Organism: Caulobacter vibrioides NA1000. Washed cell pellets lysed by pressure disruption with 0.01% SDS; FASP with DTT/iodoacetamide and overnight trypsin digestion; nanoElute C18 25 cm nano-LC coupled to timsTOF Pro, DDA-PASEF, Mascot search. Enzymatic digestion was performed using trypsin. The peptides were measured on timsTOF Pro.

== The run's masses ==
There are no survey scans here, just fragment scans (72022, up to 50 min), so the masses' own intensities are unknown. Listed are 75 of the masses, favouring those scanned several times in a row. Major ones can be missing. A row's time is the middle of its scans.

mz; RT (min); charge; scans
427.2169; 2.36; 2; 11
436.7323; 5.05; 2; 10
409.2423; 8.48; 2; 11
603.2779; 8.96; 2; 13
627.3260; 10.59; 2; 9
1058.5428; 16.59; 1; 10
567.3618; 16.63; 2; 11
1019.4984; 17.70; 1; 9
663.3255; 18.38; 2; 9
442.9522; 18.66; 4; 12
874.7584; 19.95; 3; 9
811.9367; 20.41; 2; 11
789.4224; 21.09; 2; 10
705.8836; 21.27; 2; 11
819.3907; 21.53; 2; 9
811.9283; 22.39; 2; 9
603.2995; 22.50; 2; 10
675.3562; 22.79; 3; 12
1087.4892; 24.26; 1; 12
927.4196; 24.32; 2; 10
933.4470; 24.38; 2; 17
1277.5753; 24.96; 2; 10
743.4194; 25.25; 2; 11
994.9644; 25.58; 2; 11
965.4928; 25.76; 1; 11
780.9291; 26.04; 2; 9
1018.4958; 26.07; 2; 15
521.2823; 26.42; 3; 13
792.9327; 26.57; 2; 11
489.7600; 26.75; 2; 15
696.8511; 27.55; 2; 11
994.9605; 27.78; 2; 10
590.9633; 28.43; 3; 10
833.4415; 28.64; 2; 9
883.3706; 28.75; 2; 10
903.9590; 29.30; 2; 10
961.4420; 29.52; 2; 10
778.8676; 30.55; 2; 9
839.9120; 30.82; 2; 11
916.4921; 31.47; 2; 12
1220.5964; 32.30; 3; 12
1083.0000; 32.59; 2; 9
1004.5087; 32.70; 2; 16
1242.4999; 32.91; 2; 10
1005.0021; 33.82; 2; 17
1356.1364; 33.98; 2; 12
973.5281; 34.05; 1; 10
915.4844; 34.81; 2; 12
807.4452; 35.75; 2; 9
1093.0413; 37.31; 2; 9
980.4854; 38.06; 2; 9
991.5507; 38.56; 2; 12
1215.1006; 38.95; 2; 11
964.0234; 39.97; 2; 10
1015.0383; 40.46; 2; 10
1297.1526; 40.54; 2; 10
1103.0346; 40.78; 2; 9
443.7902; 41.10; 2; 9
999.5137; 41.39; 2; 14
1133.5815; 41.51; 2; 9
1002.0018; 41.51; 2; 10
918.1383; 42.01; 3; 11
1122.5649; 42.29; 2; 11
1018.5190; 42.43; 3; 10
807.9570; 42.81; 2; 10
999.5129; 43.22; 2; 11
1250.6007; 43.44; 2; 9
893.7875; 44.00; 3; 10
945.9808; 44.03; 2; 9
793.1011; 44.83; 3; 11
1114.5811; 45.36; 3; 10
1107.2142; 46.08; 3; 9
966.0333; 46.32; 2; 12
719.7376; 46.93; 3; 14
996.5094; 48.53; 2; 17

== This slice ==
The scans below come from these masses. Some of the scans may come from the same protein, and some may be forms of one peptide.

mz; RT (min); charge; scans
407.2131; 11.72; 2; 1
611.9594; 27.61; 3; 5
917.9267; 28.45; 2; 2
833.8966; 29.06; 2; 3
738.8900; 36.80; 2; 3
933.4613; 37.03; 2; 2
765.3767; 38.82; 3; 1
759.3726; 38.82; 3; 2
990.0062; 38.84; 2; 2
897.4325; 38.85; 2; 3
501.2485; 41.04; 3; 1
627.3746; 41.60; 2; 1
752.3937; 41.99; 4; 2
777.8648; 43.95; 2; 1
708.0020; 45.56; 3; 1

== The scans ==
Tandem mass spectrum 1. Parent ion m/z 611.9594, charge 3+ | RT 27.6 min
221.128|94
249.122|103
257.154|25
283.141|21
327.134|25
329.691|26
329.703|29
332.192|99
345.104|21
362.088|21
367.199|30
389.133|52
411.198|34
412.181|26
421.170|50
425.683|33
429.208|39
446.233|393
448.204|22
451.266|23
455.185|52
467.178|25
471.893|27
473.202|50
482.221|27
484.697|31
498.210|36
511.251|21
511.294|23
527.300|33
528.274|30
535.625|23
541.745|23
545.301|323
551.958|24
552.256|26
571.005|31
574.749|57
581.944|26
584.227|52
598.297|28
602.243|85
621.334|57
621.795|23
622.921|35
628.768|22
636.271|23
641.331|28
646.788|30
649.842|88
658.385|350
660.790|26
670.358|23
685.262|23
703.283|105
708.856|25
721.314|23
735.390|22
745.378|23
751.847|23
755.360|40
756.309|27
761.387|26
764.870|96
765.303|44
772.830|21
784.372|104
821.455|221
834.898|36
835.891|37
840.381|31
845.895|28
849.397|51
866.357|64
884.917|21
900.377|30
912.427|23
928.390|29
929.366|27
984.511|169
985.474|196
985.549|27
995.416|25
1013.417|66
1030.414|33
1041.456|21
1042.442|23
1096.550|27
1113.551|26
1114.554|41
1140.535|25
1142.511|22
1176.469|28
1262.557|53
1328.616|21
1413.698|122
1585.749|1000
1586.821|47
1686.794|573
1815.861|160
Peptide: FTGDDGKEYYLVNGQK
Probability: 99%
Assignments:
1585.749: y14
1686.794: y15
446.233: y4
658.385: y6
545.301: y5
821.455: y7
984.511: y8
1413.698: y12
784.372: y14-H2O++
249.122: b2
332.192: y3
764.870: y13++
221.128: a2
649.842: y11++
1013.417: b9
621.334: y10++
389.133: internal-TGDD
421.170: b4
429.208: y4-NH3
498.210: b9-H2O++
834.898: y15-H2O++
425.683: b8++
528.274: y5-NH3
329.703: y6++
641.331: y11-NH3++
1176.469: b10
1096.550: y9-NH3
1113.551: y9
995.416: b9-H2O
327.134: internal-YY
636.271: b11-H2O++
721.314: b7
751.847: b13++
345.104: internal-GDDG

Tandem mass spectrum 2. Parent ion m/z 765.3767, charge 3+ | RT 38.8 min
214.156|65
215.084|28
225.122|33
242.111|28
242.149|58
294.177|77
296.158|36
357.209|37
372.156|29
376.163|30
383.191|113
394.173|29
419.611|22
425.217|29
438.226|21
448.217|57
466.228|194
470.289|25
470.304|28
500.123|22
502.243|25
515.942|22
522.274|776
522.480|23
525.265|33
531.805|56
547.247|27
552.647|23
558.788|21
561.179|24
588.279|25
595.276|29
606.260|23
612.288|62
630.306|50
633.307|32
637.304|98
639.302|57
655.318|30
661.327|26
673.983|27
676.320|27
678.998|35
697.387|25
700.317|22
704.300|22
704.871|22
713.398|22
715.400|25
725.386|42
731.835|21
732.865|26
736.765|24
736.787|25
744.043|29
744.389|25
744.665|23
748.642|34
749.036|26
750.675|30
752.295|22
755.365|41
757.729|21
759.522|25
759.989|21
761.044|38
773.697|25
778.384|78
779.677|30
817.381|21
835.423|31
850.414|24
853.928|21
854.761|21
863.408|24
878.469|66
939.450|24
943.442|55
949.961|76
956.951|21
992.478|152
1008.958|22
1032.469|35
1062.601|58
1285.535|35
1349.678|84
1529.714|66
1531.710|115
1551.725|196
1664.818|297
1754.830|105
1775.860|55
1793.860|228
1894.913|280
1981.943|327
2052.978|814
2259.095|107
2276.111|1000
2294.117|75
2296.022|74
Peptide: QIASTELSDDGDALIKDPMFK
Probability: 99%
Assignments:
2052.978: y19
522.274: y4
1981.943: y18
1664.818: y15
1894.913: y17
1793.860: y16
1551.725: y14
992.478: b19-NH3++
383.191: b4-NH3
1754.830: b17-H2O
637.304: y5
1349.678: y12
294.177: y2
2294.117: precursor
878.469: y7
1529.714: b15
214.156: a2
242.149: b2
1062.601: y9
531.805: y9++
1775.860: y16-H2O
630.306: b6
725.386: b7-H2O
296.158: b3-NH3
1285.535: b13-H2O
225.122: b2-NH3
425.217: y3
732.865: y13++
939.450: y17-NH3++

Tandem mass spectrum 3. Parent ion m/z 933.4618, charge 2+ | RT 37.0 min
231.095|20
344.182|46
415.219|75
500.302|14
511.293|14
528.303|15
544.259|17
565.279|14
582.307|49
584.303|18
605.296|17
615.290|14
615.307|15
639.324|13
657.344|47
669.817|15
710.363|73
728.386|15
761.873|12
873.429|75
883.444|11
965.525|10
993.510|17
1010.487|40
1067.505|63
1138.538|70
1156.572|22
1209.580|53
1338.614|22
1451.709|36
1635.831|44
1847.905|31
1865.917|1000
Peptide: TELALEAAGHYGAPYFR
Probability: 99%
Assignments:
1865.917: precursor
873.429: y7
415.219: b4
710.363: y6
1138.538: y10
1067.505: y9
1209.580: y11
582.307: y4
657.344: b6
344.182: b3
1635.831: y15
1010.487: y8
1451.709: y13
1156.572: b11
1338.614: y12
231.095: b2
605.296: y11++
993.510: b10
669.817: y12++
728.386: b7
528.303: b5
565.279: y4-NH3
761.873: y14++

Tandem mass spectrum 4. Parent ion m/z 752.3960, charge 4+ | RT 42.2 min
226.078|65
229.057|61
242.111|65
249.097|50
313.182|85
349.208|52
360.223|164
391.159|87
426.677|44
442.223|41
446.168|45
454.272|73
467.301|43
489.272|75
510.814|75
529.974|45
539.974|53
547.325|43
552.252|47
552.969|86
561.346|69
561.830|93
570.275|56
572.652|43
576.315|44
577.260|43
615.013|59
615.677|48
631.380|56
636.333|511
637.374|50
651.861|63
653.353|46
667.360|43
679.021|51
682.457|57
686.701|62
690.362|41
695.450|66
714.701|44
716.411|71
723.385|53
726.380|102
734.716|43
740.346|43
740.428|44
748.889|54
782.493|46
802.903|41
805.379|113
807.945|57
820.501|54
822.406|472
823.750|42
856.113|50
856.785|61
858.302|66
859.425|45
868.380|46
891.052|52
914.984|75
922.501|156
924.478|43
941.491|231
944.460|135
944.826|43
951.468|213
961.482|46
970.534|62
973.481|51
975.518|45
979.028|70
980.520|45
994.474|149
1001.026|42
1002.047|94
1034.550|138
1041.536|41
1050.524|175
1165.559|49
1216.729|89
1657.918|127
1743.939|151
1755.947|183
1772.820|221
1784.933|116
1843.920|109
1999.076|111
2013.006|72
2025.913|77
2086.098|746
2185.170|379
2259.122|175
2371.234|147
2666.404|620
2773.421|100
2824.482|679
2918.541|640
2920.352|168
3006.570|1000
Peptide: SPGVTVRPIITLGGEHEVNEVWFENVK
Probability: 99%
Assignments:
3006.570: precursor
2086.098: b20
2666.404: y23
636.333: y5
822.406: y6
2185.170: b21
941.491: y25+++
1772.820: y15
1050.524: y8
360.223: y3
922.501: y24+++
1743.939: b17
2371.234: b22
1034.550: b20-H2O++
805.379: y6-NH3
1216.729: b12-H2O
391.159: internal-FEN
489.272: y4
510.814: b10++
454.272: b9++
979.028: b19++
561.346: b11++
242.111: b3
970.534: b19-NH3++
615.013: b18+++
807.945: b16++
349.208: b7++
637.374: b13-H2O++
1041.536: y18-H2O++
442.223: b5

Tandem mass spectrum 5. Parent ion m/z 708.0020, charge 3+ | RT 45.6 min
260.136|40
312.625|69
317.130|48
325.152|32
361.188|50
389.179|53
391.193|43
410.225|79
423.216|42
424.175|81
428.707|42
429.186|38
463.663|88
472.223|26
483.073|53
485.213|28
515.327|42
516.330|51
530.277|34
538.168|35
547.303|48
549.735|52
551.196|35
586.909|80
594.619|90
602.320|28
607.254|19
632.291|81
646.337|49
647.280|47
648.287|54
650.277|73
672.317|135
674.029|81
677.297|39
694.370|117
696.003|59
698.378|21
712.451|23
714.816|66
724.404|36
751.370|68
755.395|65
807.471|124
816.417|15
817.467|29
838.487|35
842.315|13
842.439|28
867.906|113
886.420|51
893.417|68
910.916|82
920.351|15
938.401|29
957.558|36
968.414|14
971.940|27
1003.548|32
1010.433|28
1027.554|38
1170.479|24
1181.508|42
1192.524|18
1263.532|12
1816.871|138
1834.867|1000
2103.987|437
Peptide: TWTTMAQHGDWIFC[Carbamidomethyl]LVR
Probability: 90%
Assignments:
1834.867: y15
1816.871: y15-H2O
807.471: y6
694.370: y5
751.370: y12++
714.816: b12++
389.179: b3
361.188: a3
547.303: y4
260.136: a2
530.277: y4-NH3
472.223: b4-H2O

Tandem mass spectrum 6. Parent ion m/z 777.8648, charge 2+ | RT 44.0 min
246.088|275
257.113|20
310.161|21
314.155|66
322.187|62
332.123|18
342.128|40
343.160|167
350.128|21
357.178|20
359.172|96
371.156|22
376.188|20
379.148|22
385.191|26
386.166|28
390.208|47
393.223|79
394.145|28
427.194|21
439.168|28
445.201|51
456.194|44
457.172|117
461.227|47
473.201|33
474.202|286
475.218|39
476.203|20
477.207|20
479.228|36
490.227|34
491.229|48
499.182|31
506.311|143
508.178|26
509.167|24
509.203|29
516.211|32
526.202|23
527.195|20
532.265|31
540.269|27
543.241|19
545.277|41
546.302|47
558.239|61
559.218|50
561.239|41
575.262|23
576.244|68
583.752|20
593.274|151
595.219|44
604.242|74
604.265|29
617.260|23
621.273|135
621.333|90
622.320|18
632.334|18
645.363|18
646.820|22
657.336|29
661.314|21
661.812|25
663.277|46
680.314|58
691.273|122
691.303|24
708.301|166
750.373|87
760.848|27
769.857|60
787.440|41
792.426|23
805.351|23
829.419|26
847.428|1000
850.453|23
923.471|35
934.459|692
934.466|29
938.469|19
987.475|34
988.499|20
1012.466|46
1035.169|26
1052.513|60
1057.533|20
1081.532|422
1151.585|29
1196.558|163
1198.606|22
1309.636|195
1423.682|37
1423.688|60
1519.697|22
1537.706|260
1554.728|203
Peptide: MNLDFSPEDLAFR
Probability: 99%
Assignments:
847.428: y7
1081.532: y9
474.202: b4
246.088: b2
1554.728: precursor
1309.636: y11
343.160: internal-NLD
708.301: b6
1196.558: y10
593.274: a5
506.311: y4
621.273: b5
691.273: b6-NH3
457.172: b4-NH3
359.172: b3
621.333: y5
750.373: y6
393.223: y3
604.242: b5-NH3
322.187: y2
1423.688: y12
456.194: b4-H2O
342.128: internal-PED
490.227: internal-NLDF
532.265: y9-H2O++
934.466: y8
829.419: y7-H2O
805.351: b7
646.820: y11-NH3++
376.188: internal-LDF

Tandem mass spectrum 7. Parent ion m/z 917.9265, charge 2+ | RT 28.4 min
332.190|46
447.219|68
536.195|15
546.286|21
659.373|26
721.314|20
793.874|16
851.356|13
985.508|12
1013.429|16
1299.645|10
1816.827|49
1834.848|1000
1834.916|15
Against scan 1, this peptide measures about 0.98 Da heavier. Shared peaks include scan 1's b7, b9 and y3. Moved by the same mass: scan 1's y4 to 447.219, y5 to 546.286, y6 to 659.373, y8 to 985.508.
Peptide: FTGDDGKEYYLVN[Deamidated]GQK
Probability: 98%
Assignments:
1834.848: precursor
447.219: y4
332.190: y3
659.373: y6
546.286: y5
721.314: b7
1013.429: b9
793.874: y14++
536.195: b5
985.508: y8
1299.645: y11

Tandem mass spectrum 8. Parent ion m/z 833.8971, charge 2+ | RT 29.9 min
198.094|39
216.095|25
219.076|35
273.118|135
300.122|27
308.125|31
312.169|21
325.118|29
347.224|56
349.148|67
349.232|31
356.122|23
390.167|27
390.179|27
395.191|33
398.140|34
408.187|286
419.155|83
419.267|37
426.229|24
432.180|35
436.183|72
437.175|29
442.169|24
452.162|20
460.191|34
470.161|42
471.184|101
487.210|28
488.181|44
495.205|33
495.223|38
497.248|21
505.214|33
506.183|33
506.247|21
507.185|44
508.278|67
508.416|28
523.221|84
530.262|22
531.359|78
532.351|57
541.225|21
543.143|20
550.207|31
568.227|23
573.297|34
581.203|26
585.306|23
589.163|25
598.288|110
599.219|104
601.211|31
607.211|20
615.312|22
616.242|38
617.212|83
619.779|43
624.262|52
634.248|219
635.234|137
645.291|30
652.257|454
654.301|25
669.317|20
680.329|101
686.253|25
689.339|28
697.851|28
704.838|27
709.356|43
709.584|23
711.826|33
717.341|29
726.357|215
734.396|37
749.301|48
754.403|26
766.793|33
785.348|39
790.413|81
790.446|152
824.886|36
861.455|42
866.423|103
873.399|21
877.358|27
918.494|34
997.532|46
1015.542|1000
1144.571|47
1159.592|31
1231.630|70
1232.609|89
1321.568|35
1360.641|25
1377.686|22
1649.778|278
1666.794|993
Peptide: SQGYSEPGAGSDLASLK
Probability: 99%
Assignments:
1015.542: y11
1666.794: precursor
652.257: b6
408.187: a4
634.248: b6-H2O
726.357: y15++
790.446: y8
635.234: b6-NH3
273.118: b3
523.221: b5
419.155: b4-NH3
531.359: y5
436.183: b4
1231.630: y13
349.148: internal-QGY
508.278: y11++
347.224: y3
624.262: a6
749.301: b7
1144.571: y12
997.532: y11-H2O
861.455: y9
495.223: a5
824.886: precursor-H2O++
918.494: y10
505.214: b5-H2O
506.183: b5-NH3
308.125: internal-GYS
717.341: y15-H2O++
689.339: y14-NH3++
697.851: y14++
877.358: b9
216.095: b2

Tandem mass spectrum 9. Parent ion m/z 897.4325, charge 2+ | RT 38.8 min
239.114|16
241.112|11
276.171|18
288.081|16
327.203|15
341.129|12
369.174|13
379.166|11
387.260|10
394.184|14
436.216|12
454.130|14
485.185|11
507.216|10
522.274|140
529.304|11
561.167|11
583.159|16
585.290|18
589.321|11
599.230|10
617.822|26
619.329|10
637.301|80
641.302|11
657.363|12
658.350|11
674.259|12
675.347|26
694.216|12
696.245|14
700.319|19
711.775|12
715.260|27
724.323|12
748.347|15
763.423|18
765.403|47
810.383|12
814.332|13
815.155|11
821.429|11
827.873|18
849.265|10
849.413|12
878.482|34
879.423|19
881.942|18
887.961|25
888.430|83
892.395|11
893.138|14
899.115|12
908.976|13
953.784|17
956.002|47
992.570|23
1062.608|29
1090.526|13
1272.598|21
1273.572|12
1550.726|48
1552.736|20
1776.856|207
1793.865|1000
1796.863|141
Relative to scan 2, the neutral mass is about 500.26 Da lighter. The peaks in common include scan 2's y4, y5, y7 and y9.
Peptide: ELSDDGDALIKDPMFK
Probability: 99%
Assignments:
1793.865: precursor
522.274: y4
888.430: precursor-H2O++
637.301: y5
765.403: y6
878.482: y7
1062.608: y9
617.822: y11++
675.347: y12++
1272.598: b12
276.171: y2-H2O
589.321: y10++
599.230: b6-H2O

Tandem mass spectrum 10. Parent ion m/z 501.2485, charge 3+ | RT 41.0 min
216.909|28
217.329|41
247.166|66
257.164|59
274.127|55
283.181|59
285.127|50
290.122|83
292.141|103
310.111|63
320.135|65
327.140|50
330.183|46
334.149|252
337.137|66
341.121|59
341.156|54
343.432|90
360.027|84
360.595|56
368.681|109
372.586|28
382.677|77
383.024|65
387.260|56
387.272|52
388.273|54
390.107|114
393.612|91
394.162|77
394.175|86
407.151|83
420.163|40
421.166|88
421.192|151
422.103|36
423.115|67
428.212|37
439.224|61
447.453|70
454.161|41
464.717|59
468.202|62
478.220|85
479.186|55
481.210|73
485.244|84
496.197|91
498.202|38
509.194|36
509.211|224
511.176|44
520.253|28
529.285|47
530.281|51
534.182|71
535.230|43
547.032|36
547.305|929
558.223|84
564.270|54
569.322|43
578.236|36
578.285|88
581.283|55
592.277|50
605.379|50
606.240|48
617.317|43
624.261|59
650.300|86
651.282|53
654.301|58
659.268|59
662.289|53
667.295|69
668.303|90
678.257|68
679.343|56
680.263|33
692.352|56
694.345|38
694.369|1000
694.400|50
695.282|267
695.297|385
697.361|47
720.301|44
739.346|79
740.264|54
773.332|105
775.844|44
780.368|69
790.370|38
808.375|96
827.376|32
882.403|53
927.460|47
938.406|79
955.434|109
Peptide: AQHGDWIFC[Carbamidomethyl]LVR
Probability: 75%
Assignments:
694.369: y5
547.305: y4
695.297: b6
509.211: b5
421.192: internal-IFC[Carbamidomethyl]
955.434: b8
808.375: b7
496.197: internal-HGDW
478.220: b8++
938.406: b8-NH3
667.295: a6
678.257: b6-NH3
320.135: b3-NH3
257.164: y2-NH3
387.272: y3
530.281: y4-NH3
790.370: b7-H2O

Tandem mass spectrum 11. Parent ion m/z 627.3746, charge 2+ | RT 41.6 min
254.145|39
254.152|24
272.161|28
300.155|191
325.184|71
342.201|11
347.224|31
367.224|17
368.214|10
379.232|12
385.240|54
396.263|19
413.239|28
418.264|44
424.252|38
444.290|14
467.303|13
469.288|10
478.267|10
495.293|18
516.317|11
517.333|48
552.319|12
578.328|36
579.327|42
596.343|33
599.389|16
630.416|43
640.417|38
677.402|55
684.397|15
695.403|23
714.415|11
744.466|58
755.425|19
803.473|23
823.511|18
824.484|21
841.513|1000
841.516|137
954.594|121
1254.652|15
Peptide: ADLIPNLVATVK
Probability: 99%
Assignments:
841.513: y8
300.155: b3
954.594: y9
325.184: internal-IPN
744.466: y7
517.333: y5
418.264: y4
630.416: y6
424.252: internal-PNLV
596.343: internal-PNLVAT
347.224: y3
413.239: b4
272.161: a3
824.484: y8-NH3
495.293: internal-PNLVA
342.201: internal-DLI
469.288: y9-NH3++

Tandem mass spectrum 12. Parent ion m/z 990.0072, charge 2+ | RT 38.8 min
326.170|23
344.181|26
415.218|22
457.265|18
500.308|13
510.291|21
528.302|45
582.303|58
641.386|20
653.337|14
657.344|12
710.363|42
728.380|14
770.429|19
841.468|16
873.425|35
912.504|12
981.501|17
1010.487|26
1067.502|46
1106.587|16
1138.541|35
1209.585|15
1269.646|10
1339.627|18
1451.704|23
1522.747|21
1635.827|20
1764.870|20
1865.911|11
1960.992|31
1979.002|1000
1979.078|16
Compared with scan 3, this peptide measures about 113.09 Da heavier. Recurring here: that scan's y6, y7, y8, y9, y10, y11, y13 and y15. Moved by the same mass: that scan's b2 to 344.181 (b3 here), b3 to 457.265 (b4 here), b4 to 528.302 (b5 here), b5 to 641.386 (b6 here), b6 to 770.429 (b7 here).
Peptide: LTELALEAAGHYGAPYFR
Probability: 99%
Assignments:
1979.002: precursor
582.303: y4
1067.502: y9
528.302: b5
710.363: y6
873.425: y7
1138.541: y10
344.181: b3
1010.487: y8
1451.704: y13
326.170: b3-H2O
415.218: internal-TELA
510.291: b5-H2O
1522.747: y14
1764.870: y16
641.386: b6
1635.827: y15
770.429: b7
457.265: b4
1106.587: b11
841.468: b8
1209.585: y11
653.337: y5
500.308: a5
912.504: b9
1865.911: y17
1269.646: b12

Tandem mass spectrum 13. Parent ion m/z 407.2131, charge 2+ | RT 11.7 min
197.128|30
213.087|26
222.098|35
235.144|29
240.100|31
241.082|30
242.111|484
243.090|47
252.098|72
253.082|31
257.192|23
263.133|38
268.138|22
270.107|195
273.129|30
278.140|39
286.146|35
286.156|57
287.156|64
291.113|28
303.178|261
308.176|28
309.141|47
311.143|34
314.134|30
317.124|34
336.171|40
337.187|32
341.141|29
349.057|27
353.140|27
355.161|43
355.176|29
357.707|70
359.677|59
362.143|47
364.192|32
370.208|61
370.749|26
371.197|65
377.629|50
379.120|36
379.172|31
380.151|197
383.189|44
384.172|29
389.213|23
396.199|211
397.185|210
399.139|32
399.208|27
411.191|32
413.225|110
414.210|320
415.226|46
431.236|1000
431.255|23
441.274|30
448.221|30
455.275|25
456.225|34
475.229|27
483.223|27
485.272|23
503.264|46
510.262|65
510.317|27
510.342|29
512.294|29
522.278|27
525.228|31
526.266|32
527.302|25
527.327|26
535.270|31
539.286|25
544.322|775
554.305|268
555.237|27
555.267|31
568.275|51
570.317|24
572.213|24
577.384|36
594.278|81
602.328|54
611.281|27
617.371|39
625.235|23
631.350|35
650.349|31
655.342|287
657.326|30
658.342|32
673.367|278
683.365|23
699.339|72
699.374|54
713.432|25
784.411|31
Peptide: unassigned

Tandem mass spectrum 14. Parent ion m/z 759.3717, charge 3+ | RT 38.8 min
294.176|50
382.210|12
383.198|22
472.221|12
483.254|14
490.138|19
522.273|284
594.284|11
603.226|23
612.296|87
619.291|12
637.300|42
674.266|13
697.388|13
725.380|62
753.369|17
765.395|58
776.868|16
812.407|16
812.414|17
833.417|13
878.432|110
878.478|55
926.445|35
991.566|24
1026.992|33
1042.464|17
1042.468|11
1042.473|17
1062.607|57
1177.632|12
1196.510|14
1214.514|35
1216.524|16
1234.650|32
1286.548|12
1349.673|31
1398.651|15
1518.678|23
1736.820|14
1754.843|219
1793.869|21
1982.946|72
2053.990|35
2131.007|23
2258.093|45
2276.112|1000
Peptide: QIAST[Dehydrated]ELSDDGDALIKDPMFK
Probability: 35%
Runners-up: QIAS[Dehydrated]TELSDDGDALIKDPMFK, 35%; QIASTE[Dehydrated]LSDDGDALIKDPMFK, 5%
Too few site-determining ions to place the modification firmly.
Assignments (top candidate):
2276.112: precursor
522.273: y4
1754.843: b17
612.296: b6
1982.946: b19
725.380: b7
765.395: y6
1062.607: y9
878.478: y7
294.176: y2
637.300: y5
926.445: b18++
1214.514: b12
1234.650: y11
1349.673: y12
991.566: y8
2131.007: y20-NH3
383.198: y6++
1793.869: y16
812.414: b8
753.369: precursor-H2O+++
1398.651: b14
1736.820: b17-H2O
483.254: b5
1196.510: b12-H2O
697.388: a7
619.291: y5-H2O
382.210: b4-H2O
472.221: internal-KDPM
1177.632: y10
1042.468: b10
594.284: b6-H2O

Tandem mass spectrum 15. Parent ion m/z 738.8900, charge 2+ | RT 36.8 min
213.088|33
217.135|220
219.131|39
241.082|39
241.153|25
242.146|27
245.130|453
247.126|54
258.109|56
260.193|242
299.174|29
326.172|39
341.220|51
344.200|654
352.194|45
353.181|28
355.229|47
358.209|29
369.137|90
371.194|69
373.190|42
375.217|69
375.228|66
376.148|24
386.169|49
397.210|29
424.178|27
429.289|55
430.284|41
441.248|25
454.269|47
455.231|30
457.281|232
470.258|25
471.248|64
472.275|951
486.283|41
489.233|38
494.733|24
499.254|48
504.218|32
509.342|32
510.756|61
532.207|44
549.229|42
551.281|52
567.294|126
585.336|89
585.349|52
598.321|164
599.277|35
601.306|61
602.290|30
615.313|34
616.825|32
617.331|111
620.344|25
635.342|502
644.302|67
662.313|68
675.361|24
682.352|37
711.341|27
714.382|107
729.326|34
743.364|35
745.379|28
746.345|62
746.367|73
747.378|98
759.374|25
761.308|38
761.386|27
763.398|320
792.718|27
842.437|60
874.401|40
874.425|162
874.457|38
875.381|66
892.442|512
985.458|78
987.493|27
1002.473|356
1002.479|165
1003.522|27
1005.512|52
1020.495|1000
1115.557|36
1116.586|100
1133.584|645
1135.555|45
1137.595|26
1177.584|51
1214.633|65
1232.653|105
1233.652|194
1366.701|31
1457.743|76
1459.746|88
Peptide: LMVIQEQYPDLK
Probability: 99%
Assignments:
1020.495: y8
472.275: y4
344.200: b3
1133.584: y9
892.442: y7
635.342: y5
245.130: b2
763.398: y6
260.193: y2
457.281: b4
217.135: a2
1002.479: y8-H2O
874.425: y7-H2O
567.294: y9++
617.331: y5-H2O
714.382: b6
1232.653: y10
746.367: y6-NH3
371.194: internal-IQE
375.228: y3
1214.633: y10-H2O
510.756: y8++
842.437: b7
258.109: internal-QE
429.289: a4
585.349: b5
1005.512: b8
341.220: internal-VIQ
386.169: internal-QEQ
499.254: internal-IQEQ
454.269: y4-H2O
549.229: internal-QEQY
326.172: internal-PDL
489.233: internal-YPDL
682.352: y11++
1115.557: y9-H2O
213.088: internal-PD
616.825: y10++
353.181: internal-IQE-H2O
745.379: y6-H2O
987.493: b8-H2O
470.258: internal-VIQE
376.148: internal-YPD

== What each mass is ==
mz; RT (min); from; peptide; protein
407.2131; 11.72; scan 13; unlabelled; -
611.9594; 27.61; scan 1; FTGDDGKEYYLVNGQK; Acyl-CoA dehydrogenase (A0A0H3C7R5)
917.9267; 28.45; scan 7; FTGDDGKEYYLVN[Deamidated]GQK; Acyl-CoA dehydrogenase (A0A0H3C7R5)
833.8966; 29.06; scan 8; SQGYSEPGAGSDLASLK; Acyl-CoA dehydrogenase (A0A0H3C7R5)
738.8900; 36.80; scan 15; LMVIQEQYPDLK; LemA protein (A0A0H3CDF3)
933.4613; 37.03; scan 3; TELALEAAGHYGAPYFR; Acyl-CoA dehydrogenase (A0A0H3C7R5)
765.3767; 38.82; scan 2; QIASTELSDDGDALIKDPMFK; Acyl-CoA dehydrogenase (A0A0H3C7R5)
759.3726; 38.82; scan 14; QIAST[Dehydrated]ELSDDGDALIKDPMFK (only a guess); Acyl-CoA dehydrogenase (A0A0H3C7R5), if the peptide is right
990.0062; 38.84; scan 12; LTELALEAAGHYGAPYFR; Acyl-CoA dehydrogenase (A0A0H3C7R5)
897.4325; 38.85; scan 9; ELSDDGDALIKDPMFK; Acyl-CoA dehydrogenase (A0A0H3C7R5)
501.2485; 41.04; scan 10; AQHGDWIFC[Carbamidomethyl]LVR (uncertain); Acyl-CoA dehydrogenase (A0A0H3C7R5), if the peptide is right
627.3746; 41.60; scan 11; ADLIPNLVATVK; LemA protein (A0A0H3CDF3)
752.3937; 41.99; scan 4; SPGVTVRPIITLGGEHEVNEVWFENVK; Acyl-CoA dehydrogenase (A0A0H3C7R5)
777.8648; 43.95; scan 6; MNLDFSPEDLAFR; Acyl-CoA dehydrogenase (A0A0H3C7R5)
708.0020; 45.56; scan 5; TWTTMAQHGDWIFC[Carbamidomethyl]LVR; Acyl-CoA dehydrogenase (A0A0H3C7R5)

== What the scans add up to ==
- Scans 1, 2, 3, 4, 5, 6, 7, 8, 9 and 12: 9 peptides of Acyl-CoA dehydrogenase (CCNA_01368, A0A0H3C7R5). These scans cover residues 1-13, 125-141, 147-179, 199-225, 268-288 and 336-353 of its 404 residues. Scans 10 and 14 may belong here too.
- Scans 11 and 15: 2 peptides of LemA protein (CCNA_03568, A0A0H3CDF3). These scans cover residues 56-67 and 120-131 of its 216 residues.